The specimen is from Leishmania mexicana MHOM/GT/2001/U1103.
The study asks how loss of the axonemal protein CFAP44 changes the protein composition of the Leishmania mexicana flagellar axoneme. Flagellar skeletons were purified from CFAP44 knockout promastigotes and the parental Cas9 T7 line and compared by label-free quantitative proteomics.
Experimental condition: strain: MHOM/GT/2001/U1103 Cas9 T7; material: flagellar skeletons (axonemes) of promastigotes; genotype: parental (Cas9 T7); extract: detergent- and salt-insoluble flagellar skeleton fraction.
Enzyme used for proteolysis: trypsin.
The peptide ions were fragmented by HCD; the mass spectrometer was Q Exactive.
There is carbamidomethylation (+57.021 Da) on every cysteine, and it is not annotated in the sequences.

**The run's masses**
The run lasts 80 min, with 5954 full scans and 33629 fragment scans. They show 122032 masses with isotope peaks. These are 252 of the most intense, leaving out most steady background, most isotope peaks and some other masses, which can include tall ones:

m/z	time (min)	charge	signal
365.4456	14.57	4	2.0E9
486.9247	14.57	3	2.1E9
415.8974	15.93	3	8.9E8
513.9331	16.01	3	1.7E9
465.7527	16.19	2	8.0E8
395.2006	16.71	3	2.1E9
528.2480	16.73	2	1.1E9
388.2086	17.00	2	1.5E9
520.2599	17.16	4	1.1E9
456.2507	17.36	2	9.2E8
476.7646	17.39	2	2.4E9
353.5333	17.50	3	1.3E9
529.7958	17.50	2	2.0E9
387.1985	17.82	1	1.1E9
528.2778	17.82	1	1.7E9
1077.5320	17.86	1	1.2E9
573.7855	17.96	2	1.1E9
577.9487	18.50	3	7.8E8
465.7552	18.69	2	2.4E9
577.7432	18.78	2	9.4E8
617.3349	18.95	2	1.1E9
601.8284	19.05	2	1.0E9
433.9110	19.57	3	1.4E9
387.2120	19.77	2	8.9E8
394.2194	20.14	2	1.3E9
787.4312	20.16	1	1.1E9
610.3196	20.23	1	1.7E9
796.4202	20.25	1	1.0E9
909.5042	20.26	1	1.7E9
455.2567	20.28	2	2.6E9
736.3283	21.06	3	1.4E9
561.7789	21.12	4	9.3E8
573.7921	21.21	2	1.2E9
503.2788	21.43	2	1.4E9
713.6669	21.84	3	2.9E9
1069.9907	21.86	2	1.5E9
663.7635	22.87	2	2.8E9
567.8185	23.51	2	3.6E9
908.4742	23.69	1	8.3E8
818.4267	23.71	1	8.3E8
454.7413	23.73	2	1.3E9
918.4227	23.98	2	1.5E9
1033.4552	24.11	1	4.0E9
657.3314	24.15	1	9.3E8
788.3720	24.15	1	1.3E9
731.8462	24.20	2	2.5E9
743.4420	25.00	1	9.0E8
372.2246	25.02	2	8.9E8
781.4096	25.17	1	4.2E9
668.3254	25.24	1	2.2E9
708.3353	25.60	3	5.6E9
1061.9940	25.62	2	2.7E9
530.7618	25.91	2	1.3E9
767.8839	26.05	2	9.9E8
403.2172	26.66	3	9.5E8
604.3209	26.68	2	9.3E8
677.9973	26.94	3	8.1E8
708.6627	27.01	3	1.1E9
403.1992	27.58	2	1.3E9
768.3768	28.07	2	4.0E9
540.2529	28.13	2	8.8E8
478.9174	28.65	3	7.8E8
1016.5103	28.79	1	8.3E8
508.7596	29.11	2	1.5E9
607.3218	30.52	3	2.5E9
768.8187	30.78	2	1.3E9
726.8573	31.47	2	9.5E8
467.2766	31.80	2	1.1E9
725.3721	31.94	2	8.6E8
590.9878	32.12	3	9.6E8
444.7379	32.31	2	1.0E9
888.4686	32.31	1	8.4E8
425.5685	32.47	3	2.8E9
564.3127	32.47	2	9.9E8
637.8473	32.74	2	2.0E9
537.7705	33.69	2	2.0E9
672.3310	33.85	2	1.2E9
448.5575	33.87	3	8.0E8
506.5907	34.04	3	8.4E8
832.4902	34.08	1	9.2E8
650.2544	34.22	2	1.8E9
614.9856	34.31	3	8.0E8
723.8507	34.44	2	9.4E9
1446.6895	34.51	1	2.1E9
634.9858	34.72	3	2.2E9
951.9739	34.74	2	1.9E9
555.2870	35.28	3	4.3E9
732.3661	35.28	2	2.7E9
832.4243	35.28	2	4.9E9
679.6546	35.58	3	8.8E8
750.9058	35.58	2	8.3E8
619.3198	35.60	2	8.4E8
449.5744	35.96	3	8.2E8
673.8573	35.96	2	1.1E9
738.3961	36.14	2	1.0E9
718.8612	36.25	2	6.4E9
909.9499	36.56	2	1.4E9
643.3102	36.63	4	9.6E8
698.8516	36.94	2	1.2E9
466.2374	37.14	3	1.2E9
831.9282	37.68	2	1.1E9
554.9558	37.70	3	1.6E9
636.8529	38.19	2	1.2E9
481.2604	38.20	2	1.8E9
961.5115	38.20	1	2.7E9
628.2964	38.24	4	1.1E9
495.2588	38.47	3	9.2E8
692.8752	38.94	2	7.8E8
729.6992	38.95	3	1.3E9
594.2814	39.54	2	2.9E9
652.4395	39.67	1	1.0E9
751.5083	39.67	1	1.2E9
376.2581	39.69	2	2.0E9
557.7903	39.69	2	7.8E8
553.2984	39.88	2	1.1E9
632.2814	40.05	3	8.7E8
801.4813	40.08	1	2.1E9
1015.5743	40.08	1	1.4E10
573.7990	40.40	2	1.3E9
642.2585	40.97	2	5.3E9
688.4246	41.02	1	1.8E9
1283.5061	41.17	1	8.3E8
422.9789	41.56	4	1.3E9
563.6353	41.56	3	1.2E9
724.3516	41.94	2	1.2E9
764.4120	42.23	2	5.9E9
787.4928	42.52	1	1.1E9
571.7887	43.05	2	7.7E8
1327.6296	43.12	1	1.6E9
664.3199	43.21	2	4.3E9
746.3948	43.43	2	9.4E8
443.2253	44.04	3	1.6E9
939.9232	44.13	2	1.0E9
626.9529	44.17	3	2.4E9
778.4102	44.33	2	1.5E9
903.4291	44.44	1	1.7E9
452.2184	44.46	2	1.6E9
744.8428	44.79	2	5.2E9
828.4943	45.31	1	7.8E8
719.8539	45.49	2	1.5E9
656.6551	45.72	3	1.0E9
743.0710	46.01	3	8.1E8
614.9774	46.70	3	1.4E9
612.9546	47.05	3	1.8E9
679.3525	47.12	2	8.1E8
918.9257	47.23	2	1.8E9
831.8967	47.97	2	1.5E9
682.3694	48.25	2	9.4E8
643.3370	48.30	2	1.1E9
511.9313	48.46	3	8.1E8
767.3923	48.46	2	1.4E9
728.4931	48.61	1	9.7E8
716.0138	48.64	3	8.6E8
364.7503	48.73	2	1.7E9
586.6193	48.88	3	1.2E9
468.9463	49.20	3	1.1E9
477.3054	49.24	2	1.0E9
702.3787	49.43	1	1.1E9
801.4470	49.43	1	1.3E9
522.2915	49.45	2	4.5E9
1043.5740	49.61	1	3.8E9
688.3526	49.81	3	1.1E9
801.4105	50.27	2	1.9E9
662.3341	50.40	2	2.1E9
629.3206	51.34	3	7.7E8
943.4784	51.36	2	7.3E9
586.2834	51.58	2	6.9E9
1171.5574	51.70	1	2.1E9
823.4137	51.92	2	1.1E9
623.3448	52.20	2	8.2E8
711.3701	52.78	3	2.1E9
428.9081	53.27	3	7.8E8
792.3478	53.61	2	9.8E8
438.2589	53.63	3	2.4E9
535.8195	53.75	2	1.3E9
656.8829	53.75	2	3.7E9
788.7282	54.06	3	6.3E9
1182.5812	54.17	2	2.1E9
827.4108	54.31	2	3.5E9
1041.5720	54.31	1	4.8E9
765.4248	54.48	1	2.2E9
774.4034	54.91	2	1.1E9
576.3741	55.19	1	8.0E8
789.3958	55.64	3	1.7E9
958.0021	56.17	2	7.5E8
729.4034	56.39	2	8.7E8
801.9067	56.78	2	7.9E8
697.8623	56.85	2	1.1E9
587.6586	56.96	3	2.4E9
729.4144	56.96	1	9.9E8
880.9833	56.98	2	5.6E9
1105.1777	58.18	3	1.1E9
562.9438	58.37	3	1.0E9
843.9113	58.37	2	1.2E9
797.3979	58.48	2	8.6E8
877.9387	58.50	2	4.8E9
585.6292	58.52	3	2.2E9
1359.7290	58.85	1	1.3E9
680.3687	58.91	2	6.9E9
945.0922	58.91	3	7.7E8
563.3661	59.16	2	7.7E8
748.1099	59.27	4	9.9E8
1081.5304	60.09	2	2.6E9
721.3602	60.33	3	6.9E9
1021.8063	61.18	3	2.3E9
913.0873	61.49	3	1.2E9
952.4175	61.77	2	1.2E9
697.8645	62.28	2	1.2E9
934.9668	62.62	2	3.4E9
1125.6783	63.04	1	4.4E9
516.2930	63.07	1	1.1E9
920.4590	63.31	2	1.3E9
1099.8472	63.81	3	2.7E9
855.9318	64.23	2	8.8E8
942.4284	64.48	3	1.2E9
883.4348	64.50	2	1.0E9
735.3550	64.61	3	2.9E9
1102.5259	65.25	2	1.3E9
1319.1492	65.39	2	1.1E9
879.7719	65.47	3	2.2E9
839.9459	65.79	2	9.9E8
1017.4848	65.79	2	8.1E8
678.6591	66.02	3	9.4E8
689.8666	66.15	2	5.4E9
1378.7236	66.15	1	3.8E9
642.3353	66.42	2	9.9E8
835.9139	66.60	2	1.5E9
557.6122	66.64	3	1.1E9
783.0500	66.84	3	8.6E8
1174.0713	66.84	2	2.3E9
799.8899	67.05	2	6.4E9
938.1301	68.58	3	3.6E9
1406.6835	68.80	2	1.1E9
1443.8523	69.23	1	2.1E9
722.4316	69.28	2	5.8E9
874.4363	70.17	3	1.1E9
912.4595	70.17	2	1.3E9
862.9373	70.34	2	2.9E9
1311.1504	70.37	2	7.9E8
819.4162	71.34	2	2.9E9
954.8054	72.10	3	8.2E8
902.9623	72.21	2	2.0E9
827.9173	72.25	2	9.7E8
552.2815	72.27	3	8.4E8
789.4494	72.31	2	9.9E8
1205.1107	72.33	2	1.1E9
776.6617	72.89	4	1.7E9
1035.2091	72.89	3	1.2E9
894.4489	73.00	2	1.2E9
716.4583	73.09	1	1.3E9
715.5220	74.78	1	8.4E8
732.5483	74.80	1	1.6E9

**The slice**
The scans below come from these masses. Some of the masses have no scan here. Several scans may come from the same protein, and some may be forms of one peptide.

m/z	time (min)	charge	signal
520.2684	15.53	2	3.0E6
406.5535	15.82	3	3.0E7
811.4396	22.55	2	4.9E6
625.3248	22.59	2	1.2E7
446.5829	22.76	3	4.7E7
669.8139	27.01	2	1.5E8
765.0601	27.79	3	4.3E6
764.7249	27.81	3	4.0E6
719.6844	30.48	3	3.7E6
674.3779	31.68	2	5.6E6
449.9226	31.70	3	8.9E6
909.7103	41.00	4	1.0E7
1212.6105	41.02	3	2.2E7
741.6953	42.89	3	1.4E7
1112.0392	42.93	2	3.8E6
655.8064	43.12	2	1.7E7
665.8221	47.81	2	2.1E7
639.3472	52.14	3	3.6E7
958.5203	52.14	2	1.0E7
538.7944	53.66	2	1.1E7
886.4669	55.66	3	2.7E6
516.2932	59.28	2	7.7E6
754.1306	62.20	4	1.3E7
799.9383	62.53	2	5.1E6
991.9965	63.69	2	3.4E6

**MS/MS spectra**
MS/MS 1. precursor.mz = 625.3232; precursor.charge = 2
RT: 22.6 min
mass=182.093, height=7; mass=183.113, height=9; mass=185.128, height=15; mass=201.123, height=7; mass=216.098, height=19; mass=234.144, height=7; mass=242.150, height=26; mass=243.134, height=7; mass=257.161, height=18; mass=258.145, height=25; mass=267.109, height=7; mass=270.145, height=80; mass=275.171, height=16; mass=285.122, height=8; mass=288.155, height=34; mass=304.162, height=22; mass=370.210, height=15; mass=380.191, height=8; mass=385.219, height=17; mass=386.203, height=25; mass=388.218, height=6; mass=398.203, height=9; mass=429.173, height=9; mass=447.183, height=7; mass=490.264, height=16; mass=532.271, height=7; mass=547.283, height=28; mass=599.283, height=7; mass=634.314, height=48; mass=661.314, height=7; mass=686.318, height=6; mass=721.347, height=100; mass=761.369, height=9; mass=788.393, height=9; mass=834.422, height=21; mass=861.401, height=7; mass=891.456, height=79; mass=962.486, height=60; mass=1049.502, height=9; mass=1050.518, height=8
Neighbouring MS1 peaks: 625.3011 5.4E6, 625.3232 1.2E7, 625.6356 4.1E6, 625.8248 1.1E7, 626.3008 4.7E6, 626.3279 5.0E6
Matched peaks: y2 +QK at 275.171 | y4 +SQ at 490.264 | y5 +G at 547.283 | y6 +S at 634.314 | y7 +S at 721.347 | y8 +I at 834.422 | y9 +G at 891.456 | y10 +A at 962.486 | b3 +SSI at 288.155 | y2-H2O at 257.161 | y2-NH3 at 258.145 | y3-H2O at 385.219 | y3-NH3 at 386.203 | b3-H2O at 270.145 | b5-H2O at 398.203 | int(SI-H2O) at 183.113 | int(IA) at 185.128 | int(SI) at 201.123 | int(SQ) at 216.098 | int(IAG) at 242.150
Top hit: SSIAGISSGSQQK
Est. probability: 99%
From: NAD(P)-dependent steroid dehydrogenase-like protein (LMXM_06_0350, E9AKR3)

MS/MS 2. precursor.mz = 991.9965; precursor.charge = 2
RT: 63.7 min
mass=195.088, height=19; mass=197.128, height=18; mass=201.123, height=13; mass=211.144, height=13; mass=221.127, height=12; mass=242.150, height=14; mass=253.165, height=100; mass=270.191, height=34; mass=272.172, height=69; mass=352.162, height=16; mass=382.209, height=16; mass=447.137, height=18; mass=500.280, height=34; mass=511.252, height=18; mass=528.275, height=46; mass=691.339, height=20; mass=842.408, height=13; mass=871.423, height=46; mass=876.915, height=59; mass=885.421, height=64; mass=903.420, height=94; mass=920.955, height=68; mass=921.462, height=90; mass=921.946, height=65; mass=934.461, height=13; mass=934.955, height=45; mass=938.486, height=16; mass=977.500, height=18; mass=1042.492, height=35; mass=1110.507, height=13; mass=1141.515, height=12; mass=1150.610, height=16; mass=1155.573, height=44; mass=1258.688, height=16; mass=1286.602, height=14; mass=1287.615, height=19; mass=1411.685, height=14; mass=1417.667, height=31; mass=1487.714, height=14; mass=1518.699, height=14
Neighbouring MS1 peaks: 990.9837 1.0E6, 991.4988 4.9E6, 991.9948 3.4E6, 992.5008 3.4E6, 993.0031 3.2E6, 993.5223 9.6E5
Matched peaks: nothing assigned
Top hit: no peptide assigned

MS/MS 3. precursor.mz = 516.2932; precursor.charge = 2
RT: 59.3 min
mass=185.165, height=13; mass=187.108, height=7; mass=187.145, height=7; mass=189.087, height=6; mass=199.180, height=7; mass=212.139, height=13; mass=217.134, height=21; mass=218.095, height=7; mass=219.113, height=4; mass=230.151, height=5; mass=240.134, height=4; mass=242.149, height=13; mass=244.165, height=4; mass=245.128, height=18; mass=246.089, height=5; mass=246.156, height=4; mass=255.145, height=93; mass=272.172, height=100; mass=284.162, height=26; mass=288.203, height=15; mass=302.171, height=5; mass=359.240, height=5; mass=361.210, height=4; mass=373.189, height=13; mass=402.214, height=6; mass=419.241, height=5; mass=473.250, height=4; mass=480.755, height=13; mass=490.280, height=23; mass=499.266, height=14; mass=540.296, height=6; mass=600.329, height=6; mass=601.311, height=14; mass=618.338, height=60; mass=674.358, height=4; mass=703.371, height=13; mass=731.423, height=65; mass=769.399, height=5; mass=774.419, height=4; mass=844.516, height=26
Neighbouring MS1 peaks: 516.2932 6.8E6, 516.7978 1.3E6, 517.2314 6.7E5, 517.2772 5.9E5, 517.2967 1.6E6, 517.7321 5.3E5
Matched peaks: nothing assigned
Top hit: unassigned

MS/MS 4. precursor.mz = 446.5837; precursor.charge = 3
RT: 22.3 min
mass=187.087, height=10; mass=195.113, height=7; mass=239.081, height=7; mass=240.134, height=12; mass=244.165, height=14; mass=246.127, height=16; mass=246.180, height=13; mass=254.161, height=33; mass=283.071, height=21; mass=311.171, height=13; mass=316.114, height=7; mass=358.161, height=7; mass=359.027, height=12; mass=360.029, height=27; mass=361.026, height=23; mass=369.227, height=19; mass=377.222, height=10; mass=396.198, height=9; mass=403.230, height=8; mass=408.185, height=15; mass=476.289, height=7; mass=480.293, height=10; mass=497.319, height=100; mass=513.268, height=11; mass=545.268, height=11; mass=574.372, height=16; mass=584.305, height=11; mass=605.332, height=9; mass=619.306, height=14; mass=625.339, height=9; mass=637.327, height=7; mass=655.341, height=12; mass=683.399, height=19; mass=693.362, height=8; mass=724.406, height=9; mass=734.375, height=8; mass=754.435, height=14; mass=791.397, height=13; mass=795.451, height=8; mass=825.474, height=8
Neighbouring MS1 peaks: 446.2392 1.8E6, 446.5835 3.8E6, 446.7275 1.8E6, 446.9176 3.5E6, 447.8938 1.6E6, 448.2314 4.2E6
Matched peaks: nothing assigned
Top hit: unassigned

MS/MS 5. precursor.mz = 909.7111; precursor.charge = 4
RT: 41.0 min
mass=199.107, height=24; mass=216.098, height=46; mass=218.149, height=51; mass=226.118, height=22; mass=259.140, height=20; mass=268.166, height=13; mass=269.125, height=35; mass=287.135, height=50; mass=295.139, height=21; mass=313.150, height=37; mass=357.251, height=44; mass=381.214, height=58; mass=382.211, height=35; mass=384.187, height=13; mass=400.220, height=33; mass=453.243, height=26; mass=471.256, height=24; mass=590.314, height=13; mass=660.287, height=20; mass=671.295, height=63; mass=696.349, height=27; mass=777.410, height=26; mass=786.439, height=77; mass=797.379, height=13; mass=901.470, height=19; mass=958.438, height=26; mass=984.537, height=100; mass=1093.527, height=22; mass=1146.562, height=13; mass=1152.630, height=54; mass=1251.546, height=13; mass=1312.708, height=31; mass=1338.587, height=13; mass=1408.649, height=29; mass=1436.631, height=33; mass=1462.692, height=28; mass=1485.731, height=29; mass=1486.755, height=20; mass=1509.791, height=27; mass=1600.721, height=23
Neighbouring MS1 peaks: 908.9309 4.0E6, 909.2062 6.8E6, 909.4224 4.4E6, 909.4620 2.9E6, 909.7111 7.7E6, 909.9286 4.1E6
Matched peaks: y2 +AK at 218.149 | y6 at 590.314 | y8 +PV at 786.439 | y10 +PT at 984.537 | y12 +PA at 1152.630 | b3 +SAG at 216.098 | b4 +A at 287.135 | b5 +L at 400.220 | b6 +A at 471.256 | y32-H2O^2 at 1485.731 | b4-H2O at 269.125 | b5-H2O at 382.211 | b6-H2O at 453.243 | a4 at 259.140 | int(PT) at 199.107 | int(PSQ-H2O) at 295.139 | int(PSQ) at 313.150 | int(PSQA) at 384.187
Top hit: SAGALASSTSPSQAATAVSAPSHSPATSPAPTPVTEAAAK with an M+3 precursor
Est. probability: 60%
Not ruled out: other (40%)
From: Uncharacterized protein (LMXM_09_0870, E9AMT8), if the peptide is right

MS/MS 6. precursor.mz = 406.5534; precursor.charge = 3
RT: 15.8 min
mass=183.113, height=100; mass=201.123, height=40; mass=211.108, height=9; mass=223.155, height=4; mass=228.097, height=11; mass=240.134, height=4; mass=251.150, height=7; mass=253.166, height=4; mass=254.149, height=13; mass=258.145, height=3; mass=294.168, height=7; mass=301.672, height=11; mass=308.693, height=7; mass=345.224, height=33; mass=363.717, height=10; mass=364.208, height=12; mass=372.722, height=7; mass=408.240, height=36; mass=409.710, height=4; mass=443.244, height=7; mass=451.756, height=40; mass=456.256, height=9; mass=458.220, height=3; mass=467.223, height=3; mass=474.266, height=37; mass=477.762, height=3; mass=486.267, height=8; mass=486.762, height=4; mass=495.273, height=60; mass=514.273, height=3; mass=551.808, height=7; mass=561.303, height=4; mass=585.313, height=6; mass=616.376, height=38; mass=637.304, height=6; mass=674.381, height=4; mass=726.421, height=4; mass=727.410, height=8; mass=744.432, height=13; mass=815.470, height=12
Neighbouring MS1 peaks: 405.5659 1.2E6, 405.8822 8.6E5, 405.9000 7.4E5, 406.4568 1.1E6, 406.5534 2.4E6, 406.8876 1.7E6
Matched peaks: nothing assigned
Top hit: not identified

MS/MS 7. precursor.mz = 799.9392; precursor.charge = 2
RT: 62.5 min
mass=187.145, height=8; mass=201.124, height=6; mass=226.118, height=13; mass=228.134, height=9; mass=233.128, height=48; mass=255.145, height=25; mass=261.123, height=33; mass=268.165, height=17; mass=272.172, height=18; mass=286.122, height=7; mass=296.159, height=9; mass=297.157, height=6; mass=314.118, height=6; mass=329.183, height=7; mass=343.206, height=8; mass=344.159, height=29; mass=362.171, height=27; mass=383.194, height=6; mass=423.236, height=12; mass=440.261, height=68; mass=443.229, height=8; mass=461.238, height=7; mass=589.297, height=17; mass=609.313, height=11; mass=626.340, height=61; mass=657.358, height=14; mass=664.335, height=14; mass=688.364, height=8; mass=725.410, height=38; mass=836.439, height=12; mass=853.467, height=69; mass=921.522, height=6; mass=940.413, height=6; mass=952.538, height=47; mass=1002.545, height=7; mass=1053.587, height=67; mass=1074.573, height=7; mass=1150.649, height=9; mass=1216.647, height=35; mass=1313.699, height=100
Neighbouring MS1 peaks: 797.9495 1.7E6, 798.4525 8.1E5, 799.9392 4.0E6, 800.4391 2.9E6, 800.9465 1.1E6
Matched peaks: y2 +PR at 272.172 | y3 +A at 343.206 | y4 +P at 440.261 | y5 +W at 626.340 | y6 +V at 725.410 | y7 +Q at 853.467 | y8 +V at 952.538 | y9 +T at 1053.587 | y10 +Y at 1216.647 | y11 +P at 1313.699 | y11^2 at 657.358 | y2-NH3 at 255.145 | y4-NH3 at 423.236 | y5-NH3 at 609.313 | y7-NH3 at 836.439 | b3-H2O at 268.165 | int(TV) at 201.124 | int(VQ) at 228.134 | int(PY-CO) at 233.128 | int(PY) at 261.123 | int(TVQ) at 329.183 | int(PYT-H2O) at 344.159 | int(PYT) at 362.171 | int(PYTV) at 461.238 | int(PYTVQ) at 589.297 | int(PYTVQV) at 688.364
Top hit: ATLPYTVQVWPAPR
Est. probability: 99%
From: Uncharacterized protein (LMXM_34_2490, E9B6C8)

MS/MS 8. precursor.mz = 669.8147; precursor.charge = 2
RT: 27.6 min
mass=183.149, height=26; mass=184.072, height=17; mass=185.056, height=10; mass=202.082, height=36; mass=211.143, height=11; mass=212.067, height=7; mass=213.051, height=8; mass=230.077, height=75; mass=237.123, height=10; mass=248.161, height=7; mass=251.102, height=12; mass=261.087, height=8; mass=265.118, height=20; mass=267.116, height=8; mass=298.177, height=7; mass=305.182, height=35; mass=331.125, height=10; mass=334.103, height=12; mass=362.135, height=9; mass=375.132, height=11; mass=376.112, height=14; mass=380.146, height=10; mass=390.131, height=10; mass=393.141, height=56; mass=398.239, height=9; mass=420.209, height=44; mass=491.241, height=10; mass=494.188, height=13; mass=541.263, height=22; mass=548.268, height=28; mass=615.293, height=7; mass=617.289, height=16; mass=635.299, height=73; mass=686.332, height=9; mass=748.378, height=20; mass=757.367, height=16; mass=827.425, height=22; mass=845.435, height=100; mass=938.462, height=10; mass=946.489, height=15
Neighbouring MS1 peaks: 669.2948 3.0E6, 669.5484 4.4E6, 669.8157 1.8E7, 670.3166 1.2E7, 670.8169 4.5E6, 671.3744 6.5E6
Matched peaks: y8 at 938.462
Top hit: EAAEATEEAYVR
Est. probability: 55%
Not ruled out: other (45%)
From: Uncharacterized protein (LMXM_09_0870, E9AMT8), if the peptide is right

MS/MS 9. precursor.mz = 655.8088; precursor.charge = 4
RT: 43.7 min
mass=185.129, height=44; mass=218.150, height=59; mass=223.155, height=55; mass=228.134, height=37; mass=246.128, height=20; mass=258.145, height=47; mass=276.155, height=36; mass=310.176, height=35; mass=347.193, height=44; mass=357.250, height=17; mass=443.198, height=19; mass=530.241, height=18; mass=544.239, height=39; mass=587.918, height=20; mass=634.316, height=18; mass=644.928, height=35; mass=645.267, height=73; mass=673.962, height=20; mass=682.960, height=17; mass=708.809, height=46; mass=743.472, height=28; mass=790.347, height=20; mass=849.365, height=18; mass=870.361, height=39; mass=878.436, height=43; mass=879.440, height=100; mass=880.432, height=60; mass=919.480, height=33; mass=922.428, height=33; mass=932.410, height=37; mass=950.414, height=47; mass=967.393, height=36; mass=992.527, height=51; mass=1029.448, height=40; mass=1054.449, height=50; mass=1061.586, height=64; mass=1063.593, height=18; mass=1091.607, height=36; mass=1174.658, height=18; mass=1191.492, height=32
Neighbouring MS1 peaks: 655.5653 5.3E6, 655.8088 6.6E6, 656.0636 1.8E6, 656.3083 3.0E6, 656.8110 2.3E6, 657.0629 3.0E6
Matched peaks: y2 +EK at 276.155 | y3 +A at 347.193 | y7 at 743.472 | b4 at 443.198 | b7 +VCF at 849.365 | b8 +T at 950.414 | b9^2 +H at 544.239 | b12^2 +VDN(+0.98) at 708.809 | b13^2 +Y at 790.347 | b14^2 +C at 870.361 | b16^2 +HG at 967.393 | b16^3 at 645.267 | b17^3 +L at 682.960 | y2-H2O at 258.145 | b8-H2O at 932.410 | a8 at 922.428
Top hit: GDNRVCFTHVDN(+0.98)YCHGLIIAEK with an M+1 precursor
Est. probability: 90%
From: NAD(P)-dependent steroid dehydrogenase-like protein (LMXM_06_0350, E9AKR3)

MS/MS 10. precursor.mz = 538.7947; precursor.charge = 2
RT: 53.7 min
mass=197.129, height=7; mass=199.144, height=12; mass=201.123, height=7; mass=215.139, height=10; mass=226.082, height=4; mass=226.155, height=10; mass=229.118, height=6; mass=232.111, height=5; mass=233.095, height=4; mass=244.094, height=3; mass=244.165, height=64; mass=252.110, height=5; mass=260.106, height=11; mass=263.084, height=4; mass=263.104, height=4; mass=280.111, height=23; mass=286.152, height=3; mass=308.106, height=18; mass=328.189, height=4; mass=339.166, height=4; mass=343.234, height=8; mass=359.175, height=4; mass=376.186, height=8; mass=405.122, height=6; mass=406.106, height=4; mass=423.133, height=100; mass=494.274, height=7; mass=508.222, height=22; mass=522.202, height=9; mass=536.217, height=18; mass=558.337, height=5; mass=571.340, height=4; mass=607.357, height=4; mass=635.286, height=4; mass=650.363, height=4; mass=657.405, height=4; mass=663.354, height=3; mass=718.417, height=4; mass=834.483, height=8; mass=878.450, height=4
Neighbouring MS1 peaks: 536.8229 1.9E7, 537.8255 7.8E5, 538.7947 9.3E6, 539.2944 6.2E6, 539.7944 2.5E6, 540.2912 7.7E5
Matched peaks: y2 +PK at 244.165 | y3 +V at 343.234 | y5 +DI at 571.340 | y6 +F at 718.417 | y7 +C at 878.450 | b2 +VV at 199.144 | b3 +C at 359.175 | y2-H2O at 226.155 | int(DIV) at 328.189 | int(FDI) at 376.186 | int(CFD) at 423.133 | int(VCFD) at 522.202 | int(CFDI) at 536.217
Top hit: VVCFDIVPK
Est. probability: 99%
From: NAD(P)-dependent steroid dehydrogenase-like protein (LMXM_06_0350, E9AKR3)

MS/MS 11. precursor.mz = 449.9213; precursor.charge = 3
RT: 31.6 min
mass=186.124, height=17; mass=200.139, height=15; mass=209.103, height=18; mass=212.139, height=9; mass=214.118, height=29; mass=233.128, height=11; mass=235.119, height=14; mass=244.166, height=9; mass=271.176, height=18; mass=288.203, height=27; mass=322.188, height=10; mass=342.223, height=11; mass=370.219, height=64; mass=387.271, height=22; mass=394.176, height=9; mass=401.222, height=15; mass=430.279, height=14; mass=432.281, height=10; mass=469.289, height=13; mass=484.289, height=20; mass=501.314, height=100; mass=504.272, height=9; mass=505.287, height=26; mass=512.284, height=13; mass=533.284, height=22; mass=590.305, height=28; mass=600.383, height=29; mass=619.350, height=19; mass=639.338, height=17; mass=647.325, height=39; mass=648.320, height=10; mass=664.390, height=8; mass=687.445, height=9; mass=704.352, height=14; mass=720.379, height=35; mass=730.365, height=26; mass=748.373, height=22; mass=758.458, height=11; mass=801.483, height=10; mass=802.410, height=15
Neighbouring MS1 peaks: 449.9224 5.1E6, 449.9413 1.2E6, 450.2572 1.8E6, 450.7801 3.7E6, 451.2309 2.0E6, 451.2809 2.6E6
Matched peaks: y2 +IR at 288.203 | y3 +V at 387.271 | y4 +N at 501.314 | y5 +V at 600.383 | y7 +GT at 758.458 | b3 +RVN at 370.219 | b4 +Y at 533.284 | b5 +G at 590.305 | b6 +G at 647.325 | b7 +T at 748.373 | y2-NH3 at 271.176 | y4-NH3 at 484.289 | b7-H2O at 730.365 | a3 at 342.223 | a4 at 505.287 | a7 at 720.379 | int(VN-CO) at 186.124 | int(VN) at 214.118
Top hit: RVNYGGTVNVIR
Est. probability: 99%
From: NAD(P)-dependent steroid dehydrogenase-like protein (LMXM_06_0350, E9AKR3)

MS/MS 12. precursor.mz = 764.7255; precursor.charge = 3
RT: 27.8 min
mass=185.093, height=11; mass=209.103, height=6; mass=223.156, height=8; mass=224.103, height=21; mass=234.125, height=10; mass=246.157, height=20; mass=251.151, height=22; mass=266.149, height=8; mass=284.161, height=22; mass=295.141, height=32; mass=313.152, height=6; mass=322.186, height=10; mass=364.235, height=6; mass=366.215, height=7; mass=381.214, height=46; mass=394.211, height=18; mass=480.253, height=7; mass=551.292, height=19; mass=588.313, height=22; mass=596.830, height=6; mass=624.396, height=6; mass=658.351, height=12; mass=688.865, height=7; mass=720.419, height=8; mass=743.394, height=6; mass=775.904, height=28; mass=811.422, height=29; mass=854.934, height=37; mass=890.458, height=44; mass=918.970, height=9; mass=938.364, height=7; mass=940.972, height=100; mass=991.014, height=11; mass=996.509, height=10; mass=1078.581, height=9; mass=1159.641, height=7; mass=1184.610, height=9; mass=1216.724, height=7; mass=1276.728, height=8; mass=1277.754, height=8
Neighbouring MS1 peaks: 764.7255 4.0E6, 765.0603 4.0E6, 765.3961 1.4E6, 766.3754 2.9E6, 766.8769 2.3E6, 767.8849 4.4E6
Matched peaks: y6 at 658.351 | y11^2 at 596.830 | y13^2 +PS at 688.865 | y15^2 +SS at 775.904 | y16^2 +A at 811.422 | y17^2 +S at 854.934 | y18^2 +A at 890.458 | y19^2 +T at 940.972 | b4 at 313.152 | y10-NH3 at 1078.581 | y11-NH3^2 at 588.313 | b4-H2O at 295.141 | b5-H2O at 394.211 | int(PS) at 185.093 | int(PSV-H2O) at 266.149 | int(PSV) at 284.161
Top hit: AGPSVTASASSPSPPSPRPSTPTR
Est. probability: 90%
From: Uncharacterized protein (LMXM_34_2490, E9B6C8)

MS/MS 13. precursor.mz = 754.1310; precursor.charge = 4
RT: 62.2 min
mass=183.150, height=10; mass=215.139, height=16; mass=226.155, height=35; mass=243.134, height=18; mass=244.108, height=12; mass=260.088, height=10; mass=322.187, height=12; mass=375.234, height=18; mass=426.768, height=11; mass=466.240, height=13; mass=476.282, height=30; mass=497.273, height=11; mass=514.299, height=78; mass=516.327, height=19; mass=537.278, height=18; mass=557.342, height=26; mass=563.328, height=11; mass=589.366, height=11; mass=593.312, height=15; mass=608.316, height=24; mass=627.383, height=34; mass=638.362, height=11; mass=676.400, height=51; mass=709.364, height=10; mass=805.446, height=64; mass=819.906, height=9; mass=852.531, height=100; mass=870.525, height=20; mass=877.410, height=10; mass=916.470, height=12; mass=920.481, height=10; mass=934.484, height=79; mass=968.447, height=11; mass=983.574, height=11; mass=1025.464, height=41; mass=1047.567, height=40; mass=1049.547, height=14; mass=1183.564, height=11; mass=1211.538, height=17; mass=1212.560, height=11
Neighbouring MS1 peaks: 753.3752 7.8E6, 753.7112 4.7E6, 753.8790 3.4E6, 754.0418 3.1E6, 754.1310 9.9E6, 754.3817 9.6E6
Matched peaks: y4 at 514.299 | y5 +L at 627.383 | y7 +PK at 852.531 | y7^2 at 426.768 | y8 +M at 983.574 | y4-NH3 at 497.273 | b15-H2O^2 at 819.906 | int(N(+0.98)GS) at 260.088
Top hit: FN(+0.98)GSLFHRPNVDGLTEDEMPKLPLER with an M+1 precursor
Est. probability: 45%
Not ruled out: FNGSLFHRPNVDGLTEDEMPKLPLER with an M+2 precursor (10%); other (45%)
The extra dalton could be deamidation or an isotope peak.
From: NAD(P)-dependent steroid dehydrogenase-like protein (LMXM_06_0350, E9AKR3), if the peptide is right

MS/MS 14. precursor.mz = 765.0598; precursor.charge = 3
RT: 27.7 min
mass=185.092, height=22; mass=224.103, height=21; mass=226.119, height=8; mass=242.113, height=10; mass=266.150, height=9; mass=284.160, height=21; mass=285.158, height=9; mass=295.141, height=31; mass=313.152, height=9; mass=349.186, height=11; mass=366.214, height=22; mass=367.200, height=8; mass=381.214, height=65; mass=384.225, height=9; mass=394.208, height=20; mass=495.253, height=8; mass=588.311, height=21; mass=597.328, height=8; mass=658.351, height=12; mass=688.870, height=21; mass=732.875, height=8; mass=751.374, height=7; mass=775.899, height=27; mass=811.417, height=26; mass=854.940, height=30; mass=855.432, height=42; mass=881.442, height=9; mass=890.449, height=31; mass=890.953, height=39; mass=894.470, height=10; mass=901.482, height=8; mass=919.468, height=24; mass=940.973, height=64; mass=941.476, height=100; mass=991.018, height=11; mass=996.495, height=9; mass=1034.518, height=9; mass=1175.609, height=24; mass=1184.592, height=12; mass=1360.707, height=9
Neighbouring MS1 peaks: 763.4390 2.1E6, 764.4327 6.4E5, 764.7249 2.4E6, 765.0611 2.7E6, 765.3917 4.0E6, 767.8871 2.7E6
Matched peaks: y6 at 658.351 | y13^2 at 688.870 | y15^2 +SS at 775.899 | y16^2 +A at 811.417 | y17^2 +S at 854.940 | y18^2 +A at 890.449 | y19^2 +T at 940.973 | b3 +AGP at 226.119 | b4 +S at 313.152 | y8-NH3 at 894.470 | y11-NH3 at 1175.609 | y11-NH3^2 at 588.311 | y18-H2O^2 at 881.442 | b4-H2O at 295.141 | b5-H2O at 394.208 | b6-H2O at 495.253 | a4 at 285.158 | int(PS) at 185.092 | int(GPS-H2O) at 224.103 | int(GPS) at 242.113 | int(PSV-H2O) at 266.150 | int(PSV) at 284.160 | y18^2 M+1 at 890.953 | y19^2 M+1 at 941.476
Top hit: AGPSVTASASSPSPPSPRPSTPTR with an M+1 precursor
Est. probability: 90%
From: Uncharacterized protein (LMXM_34_2490, E9B6C8)

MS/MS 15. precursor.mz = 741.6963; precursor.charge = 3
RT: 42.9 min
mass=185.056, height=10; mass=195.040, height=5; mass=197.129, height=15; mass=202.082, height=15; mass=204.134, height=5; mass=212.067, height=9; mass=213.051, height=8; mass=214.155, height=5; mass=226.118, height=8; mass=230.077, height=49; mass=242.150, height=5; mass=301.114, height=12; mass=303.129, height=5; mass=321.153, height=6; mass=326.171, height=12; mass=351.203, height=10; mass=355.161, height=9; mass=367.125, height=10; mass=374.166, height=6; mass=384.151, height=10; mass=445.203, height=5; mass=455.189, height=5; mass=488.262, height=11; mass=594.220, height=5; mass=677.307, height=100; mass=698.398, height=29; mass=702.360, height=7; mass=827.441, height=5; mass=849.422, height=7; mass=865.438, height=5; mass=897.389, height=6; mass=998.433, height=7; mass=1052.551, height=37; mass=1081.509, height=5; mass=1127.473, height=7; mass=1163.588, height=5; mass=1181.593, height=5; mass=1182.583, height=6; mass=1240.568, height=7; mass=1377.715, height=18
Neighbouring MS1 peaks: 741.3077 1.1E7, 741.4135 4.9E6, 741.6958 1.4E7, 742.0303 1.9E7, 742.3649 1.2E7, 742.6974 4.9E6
Matched peaks: y2 +GK at 204.134 | y3 +F at 351.203 | y4 +H at 488.262 | y6 +PL at 698.398 | y7 +E at 827.441 | y9 +PQ at 1052.551 | y10 +E at 1181.593 | y12 +PV at 1377.715 | b2 +DN at 230.077 | b3 +A at 301.114 | y10-H2O at 1163.588 | b2-H2O at 212.067 | b2-NH3 at 213.051 | b4-H2O at 384.151 | b5-H2O at 455.189 | a2 at 202.082 | int(PV) at 197.129 | int(PQ) at 226.118 | int(TSN) at 303.129 | int(PVE) at 326.171 | int(EPQ) at 355.161 | int(ATSN) at 374.166 | int(PQEPLH) at 702.360
Top hit: DNATATSNAPVEPQEPLHFGK
Est. probability: 99%
From: Uncharacterized protein (LMXM_09_0870, E9AMT8)

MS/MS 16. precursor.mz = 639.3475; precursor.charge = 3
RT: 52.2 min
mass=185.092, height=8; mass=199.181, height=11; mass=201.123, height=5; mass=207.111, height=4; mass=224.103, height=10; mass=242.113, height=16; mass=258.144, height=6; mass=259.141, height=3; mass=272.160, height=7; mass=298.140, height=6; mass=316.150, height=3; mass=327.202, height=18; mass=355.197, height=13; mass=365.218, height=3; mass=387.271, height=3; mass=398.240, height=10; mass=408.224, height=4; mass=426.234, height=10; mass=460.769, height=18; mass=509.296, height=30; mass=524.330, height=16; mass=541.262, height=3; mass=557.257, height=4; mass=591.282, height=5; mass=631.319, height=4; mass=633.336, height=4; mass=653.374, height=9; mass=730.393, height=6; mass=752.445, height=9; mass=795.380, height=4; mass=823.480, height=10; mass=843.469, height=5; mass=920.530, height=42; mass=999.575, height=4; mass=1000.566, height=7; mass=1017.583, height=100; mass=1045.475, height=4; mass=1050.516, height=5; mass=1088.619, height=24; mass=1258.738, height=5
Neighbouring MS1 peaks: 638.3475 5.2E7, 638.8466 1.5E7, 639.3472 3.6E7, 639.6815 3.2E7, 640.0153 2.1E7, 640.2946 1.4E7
Matched peaks: y3 +VIR at 387.271 | y4 +H at 524.330 | y5 +E at 653.374 | y6 +V at 752.445 | y7 +A at 823.480 | y8 +P at 920.530 | y8^2 at 460.769 | y9 +P at 1017.583 | y9^2 at 509.296 | y10 +A at 1088.619 | b3 +SAI at 272.160 | y9-H2O at 999.575 | y9-NH3 at 1000.566 | precursor-H2O^3 at 633.336 | int(PS) at 185.092 | int(IS) at 201.123 | int(PSG-H2O) at 224.103 | int(PSG) at 242.113 | int(SGL) at 258.144 | int(ISD-H2O) at 298.140 | int(ISD) at 316.150 | int(PSGL) at 355.197 | int(PPAV) at 365.218 | int(PSGLA) at 426.234 | int(PPAVEH) at 631.319
Top hit: SAISDPSGLAPPAVEHVIR
Est. probability: 99%
From: Uncharacterized protein (LMXM_09_0870, E9AMT8)

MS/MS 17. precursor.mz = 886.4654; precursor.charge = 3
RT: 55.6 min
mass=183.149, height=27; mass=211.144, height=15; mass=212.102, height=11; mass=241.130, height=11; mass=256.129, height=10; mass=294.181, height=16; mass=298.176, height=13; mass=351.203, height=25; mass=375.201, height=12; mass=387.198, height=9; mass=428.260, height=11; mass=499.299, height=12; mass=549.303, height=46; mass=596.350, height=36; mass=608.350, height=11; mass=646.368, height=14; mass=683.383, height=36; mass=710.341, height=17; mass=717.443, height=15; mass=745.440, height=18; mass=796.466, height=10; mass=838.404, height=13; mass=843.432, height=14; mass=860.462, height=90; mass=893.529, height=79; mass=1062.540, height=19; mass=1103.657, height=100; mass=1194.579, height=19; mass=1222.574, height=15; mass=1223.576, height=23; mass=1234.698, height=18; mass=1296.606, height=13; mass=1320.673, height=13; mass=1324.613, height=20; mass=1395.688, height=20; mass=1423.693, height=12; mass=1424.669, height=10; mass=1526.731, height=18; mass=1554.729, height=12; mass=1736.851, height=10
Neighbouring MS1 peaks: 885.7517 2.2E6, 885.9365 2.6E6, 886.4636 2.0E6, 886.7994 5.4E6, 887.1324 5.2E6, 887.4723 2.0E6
Matched peaks: y4 at 428.260 | y5 +A at 499.299 | y6 +P at 596.350 | y7 +S at 683.383 | y8 +L at 796.466 | y11 +PLP at 1103.657 | y12 +M at 1234.698 | b3 +TRE at 387.198 | b6 +PPE at 710.341 | b7 +Q at 838.404 | b12 at 1324.613 | b13 +V at 1423.693 | b14 +M at 1554.729 | b2-NH3 at 241.130 | a13 at 1395.688 | a14 at 1526.731 | int(PL-CO) at 183.149 | int(PL) at 211.144 | int(SPA) at 256.129 | int(PLS) at 298.176
Top hit: TREPPEQQETGAVMPLPLSPAPVGR
Est. probability: 99%
From: Uncharacterized protein (LMXM_09_0870, E9AMT8)

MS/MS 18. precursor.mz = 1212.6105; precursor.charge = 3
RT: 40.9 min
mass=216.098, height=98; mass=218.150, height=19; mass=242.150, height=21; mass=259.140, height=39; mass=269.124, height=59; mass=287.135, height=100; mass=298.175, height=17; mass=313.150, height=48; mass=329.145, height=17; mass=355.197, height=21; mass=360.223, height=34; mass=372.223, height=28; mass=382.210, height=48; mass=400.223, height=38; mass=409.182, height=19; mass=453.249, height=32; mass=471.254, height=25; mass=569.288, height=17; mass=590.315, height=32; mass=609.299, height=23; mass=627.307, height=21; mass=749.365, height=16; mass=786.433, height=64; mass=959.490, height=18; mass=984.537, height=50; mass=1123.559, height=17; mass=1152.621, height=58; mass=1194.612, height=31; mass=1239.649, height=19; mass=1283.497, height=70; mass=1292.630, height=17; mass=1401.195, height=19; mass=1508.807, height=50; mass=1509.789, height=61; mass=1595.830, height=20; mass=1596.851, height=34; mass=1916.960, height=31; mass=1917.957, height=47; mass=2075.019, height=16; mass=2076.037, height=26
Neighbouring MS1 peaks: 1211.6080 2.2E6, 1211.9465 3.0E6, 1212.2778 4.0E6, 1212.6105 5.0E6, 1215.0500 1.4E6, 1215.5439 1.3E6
Matched peaks: y2 +AK at 218.150 | y4 +AA at 360.223 | y6 +TE at 590.315 | y8 +PV at 786.433 | y10 +PT at 984.537 | y12 +PA at 1152.621 | y13 +S at 1239.649 | y16 +PAT at 1508.807 | y17 +S at 1595.830 | y20 +PSH at 1916.960 | y22 +SA at 2075.019 | b3 +SAG at 216.098 | b4 +A at 287.135 | b5 +L at 400.223 | b6 +A at 471.254 | b4-H2O at 269.124 | b5-H2O at 382.210 | b6-H2O at 453.249 | b8-H2O at 627.307 | a4 at 259.140 | a5 at 372.223 | int(GAL) at 242.150 | int(TPV) at 298.175 | int(PSQ) at 313.150 | int(VSAP) at 355.197 | int(PSHS) at 409.182 | y20 M+1 at 1917.957 | y22 M+1 at 2076.037
Top hit: SAGALASSTSPSQAATAVSAPSHSPATSPAPTPVTEAAAK with an M+3 precursor
Est. probability: 80%
Not ruled out: SAGALASSTSPSQ(+0.98)AATAVSAPSHSPATSPAPTPVTEAAAK with an M+2 precursor (10%)
The extra dalton could be deamidation or an isotope peak.
From: Uncharacterized protein (LMXM_09_0870, E9AMT8)

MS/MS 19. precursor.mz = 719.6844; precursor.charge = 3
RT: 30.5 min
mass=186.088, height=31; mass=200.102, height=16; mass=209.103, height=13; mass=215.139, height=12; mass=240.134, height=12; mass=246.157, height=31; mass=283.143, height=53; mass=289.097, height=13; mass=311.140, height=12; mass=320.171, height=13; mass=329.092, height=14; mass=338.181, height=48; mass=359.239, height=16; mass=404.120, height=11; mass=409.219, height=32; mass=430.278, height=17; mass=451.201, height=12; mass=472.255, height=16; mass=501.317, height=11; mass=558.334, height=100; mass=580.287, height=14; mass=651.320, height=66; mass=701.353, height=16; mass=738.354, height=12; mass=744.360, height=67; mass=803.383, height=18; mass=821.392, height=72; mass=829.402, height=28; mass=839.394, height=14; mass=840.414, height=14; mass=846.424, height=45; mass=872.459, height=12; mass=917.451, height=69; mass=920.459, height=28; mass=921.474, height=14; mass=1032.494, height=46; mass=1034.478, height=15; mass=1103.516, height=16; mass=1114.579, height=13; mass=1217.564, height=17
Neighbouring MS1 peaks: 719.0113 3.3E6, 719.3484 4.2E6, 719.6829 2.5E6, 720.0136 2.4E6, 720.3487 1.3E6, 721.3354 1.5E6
Matched peaks: y2 +AR at 246.157 | y3 +L at 359.239 | y4 +A at 430.278 | y5 +A at 501.317 | y6 +G at 558.334 | y8 +QC at 846.424 | y9 +A at 917.451 | y10 +D at 1032.494 | y11 +A at 1103.516 | y12 +N at 1217.564 | b3 +SLH at 338.181 | b4 +A at 409.219 | b6 +GN at 580.287 | b7 +A at 651.320 | b8 +S at 738.354 | b9 +T at 839.394 | y7-NH3 at 701.353 | y8-NH3 at 829.402 | y15-NH3^2 at 744.360 | b3-H2O at 320.171 | b9-H2O at 821.392 | b10-H2O at 920.459 | int(NA) at 186.088 | int(AQ) at 200.102 | int(HA) at 209.103 | int(QC) at 289.097
Top hit: SLHAGNASTVNADAQCGAALAR with an M+2 precursor
Est. probability: 99%
From: Uncharacterized protein (LMXM_34_2490, E9B6C8)

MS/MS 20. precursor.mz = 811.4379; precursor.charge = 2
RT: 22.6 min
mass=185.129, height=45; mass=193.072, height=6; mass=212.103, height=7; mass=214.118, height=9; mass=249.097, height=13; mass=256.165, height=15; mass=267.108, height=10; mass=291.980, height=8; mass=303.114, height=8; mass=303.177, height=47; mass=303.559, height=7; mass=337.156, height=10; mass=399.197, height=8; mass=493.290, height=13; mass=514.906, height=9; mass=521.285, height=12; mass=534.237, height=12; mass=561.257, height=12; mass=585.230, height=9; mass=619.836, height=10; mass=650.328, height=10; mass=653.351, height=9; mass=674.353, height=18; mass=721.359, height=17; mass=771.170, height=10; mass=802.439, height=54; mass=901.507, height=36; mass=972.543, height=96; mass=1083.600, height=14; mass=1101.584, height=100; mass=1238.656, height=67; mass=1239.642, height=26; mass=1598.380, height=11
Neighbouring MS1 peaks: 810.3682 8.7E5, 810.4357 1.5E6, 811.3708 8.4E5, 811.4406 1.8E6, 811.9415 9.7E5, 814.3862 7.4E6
Matched peaks: y2 +QR at 303.177 | y4 +EE at 561.257 | y5 +L at 674.353 | y6 +K at 802.439 | y7 +V at 901.507 | y8 +A at 972.543 | y9 +E at 1101.584 | y10 +H at 1238.656 | y10^2 at 619.836 | b2 +AL at 185.129 | b3 +A at 256.165 | b5 +QH at 521.285 | b6 +E at 650.328 | b7 +A at 721.359 | y9-H2O at 1083.600 | a5 at 493.290 | int(HE-H2O) at 249.097 | int(HE) at 267.108
Top hit: ALAQHEAVKLEEQR
Est. probability: 99%
From: Uncharacterized protein (LMXM_09_0870, E9AMT8)

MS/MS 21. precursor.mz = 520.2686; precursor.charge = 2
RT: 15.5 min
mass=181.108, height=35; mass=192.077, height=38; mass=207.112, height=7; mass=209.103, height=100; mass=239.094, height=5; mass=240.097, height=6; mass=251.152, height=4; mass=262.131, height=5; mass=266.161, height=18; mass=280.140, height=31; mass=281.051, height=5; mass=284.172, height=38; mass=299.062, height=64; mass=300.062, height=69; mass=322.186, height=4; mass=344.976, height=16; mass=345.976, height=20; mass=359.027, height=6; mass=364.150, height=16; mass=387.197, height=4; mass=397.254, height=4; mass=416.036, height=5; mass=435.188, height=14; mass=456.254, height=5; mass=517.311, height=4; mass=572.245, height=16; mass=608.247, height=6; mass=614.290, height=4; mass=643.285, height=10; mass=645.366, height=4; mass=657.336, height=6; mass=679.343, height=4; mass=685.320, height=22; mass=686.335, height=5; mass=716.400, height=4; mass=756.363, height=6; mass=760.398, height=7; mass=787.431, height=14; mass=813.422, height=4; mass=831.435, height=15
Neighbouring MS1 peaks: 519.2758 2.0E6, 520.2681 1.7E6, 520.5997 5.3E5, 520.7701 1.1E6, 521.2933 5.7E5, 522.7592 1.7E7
Matched peaks: y2 +HK at 284.172 | y3 +L at 397.254 | y6 +YEA at 760.398 | y7 +A at 831.435 | b2 +AH at 209.103 | b3 +A at 280.140 | b5 +YE at 572.245 | b6 +A at 643.285 | b7 +L at 756.363 | y2-H2O at 266.161 | y7-H2O at 813.422 | b3-H2O at 262.131 | a2 at 181.108 | int(LH) at 251.152 | int(ALH) at 322.186 | int(AYE) at 364.150 | int(AYEA) at 435.188
Top hit: AHAYEALHK
Est. probability: 99%
From: Uncharacterized protein (LMXM_09_0870, E9AMT8)

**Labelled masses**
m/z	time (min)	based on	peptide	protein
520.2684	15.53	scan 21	AHAYEALHK	Uncharacterized protein (E9AMT8)
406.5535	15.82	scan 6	not assigned	-
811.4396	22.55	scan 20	ALAQHEAVKLEEQR	Uncharacterized protein (E9AMT8)
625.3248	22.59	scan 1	SSIAGISSGSQQK	NAD(P)-dependent steroid dehydrogenase-like protein (E9AKR3)
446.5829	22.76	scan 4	not assigned	-
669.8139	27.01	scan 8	EAAEATEEAYVR (uncertain)	Uncharacterized protein (E9AMT8), if the peptide is right
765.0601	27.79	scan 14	AGPSVTASASSPSPPSPRPSTPTR with an M+1 precursor	Uncharacterized protein (E9B6C8)
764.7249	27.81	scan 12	AGPSVTASASSPSPPSPRPSTPTR	Uncharacterized protein (E9B6C8)
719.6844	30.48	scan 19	SLHAGNASTVNADAQCGAALAR with an M+2 precursor	Uncharacterized protein (E9B6C8)
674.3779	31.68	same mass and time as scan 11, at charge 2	RVNYGGTVNVIR	NAD(P)-dependent steroid dehydrogenase-like protein (E9AKR3)
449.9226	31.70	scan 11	RVNYGGTVNVIR	NAD(P)-dependent steroid dehydrogenase-like protein (E9AKR3)
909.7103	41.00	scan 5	SAGALASSTSPSQAATAVSAPSHSPATSPAPTPVTEAAAK with an M+3 precursor (uncertain)	Uncharacterized protein (E9AMT8), if the peptide is right
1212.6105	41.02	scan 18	SAGALASSTSPSQAATAVSAPSHSPATSPAPTPVTEAAAK with an M+3 precursor (uncertain)	Uncharacterized protein (E9AMT8)
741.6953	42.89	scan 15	DNATATSNAPVEPQEPLHFGK	Uncharacterized protein (E9AMT8)
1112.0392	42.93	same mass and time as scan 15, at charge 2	DNATATSNAPVEPQEPLHFGK	Uncharacterized protein (E9AMT8)
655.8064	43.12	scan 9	GDNRVCFTHVDN(+0.98)YCHGLIIAEK with an M+1 precursor	NAD(P)-dependent steroid dehydrogenase-like protein (E9AKR3)
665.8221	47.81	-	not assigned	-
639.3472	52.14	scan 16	SAISDPSGLAPPAVEHVIR	Uncharacterized protein (E9AMT8)
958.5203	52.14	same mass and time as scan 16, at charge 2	SAISDPSGLAPPAVEHVIR	Uncharacterized protein (E9AMT8)
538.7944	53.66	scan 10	VVCFDIVPK	NAD(P)-dependent steroid dehydrogenase-like protein (E9AKR3)
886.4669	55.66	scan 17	TREPPEQQETGAVMPLPLSPAPVGR	Uncharacterized protein (E9AMT8)
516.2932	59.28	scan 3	not assigned	-
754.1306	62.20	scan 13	FN(+0.98)GSLFHRPNVDGLTEDEMPKLPLER with an M+1 precursor (only a guess)	NAD(P)-dependent steroid dehydrogenase-like protein (E9AKR3), if the peptide is right
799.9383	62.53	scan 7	ATLPYTVQVWPAPR	Uncharacterized protein (E9B6C8)
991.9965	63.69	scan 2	not assigned	-

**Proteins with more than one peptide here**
- Scans 1, 9, 10 and 11: 4 peptides of NAD(P)-dependent steroid dehydrogenase-like protein (LMXM_06_0350, E9AKR3). These scans cover residues 10-18, 71-82, 188-209 and 342-354 of its 363 residues. Scan 13 may belong here too.
- Scans 7, 12, 14 and 19: 3 peptides of Uncharacterized protein (LMXM_34_2490, E9B6C8). These scans cover residues 76-99, 484-497 and 569-590 of its 1640 residues.
- Scans 15, 16, 17, 18, 20 and 21: 6 peptides of Uncharacterized protein (LMXM_09_0870, E9AMT8). These scans cover residues 12-30, 119-132, 198-206, 293-332, 387-411 and 495-515 of its 521 residues. Scans 5 and 8 may belong here too.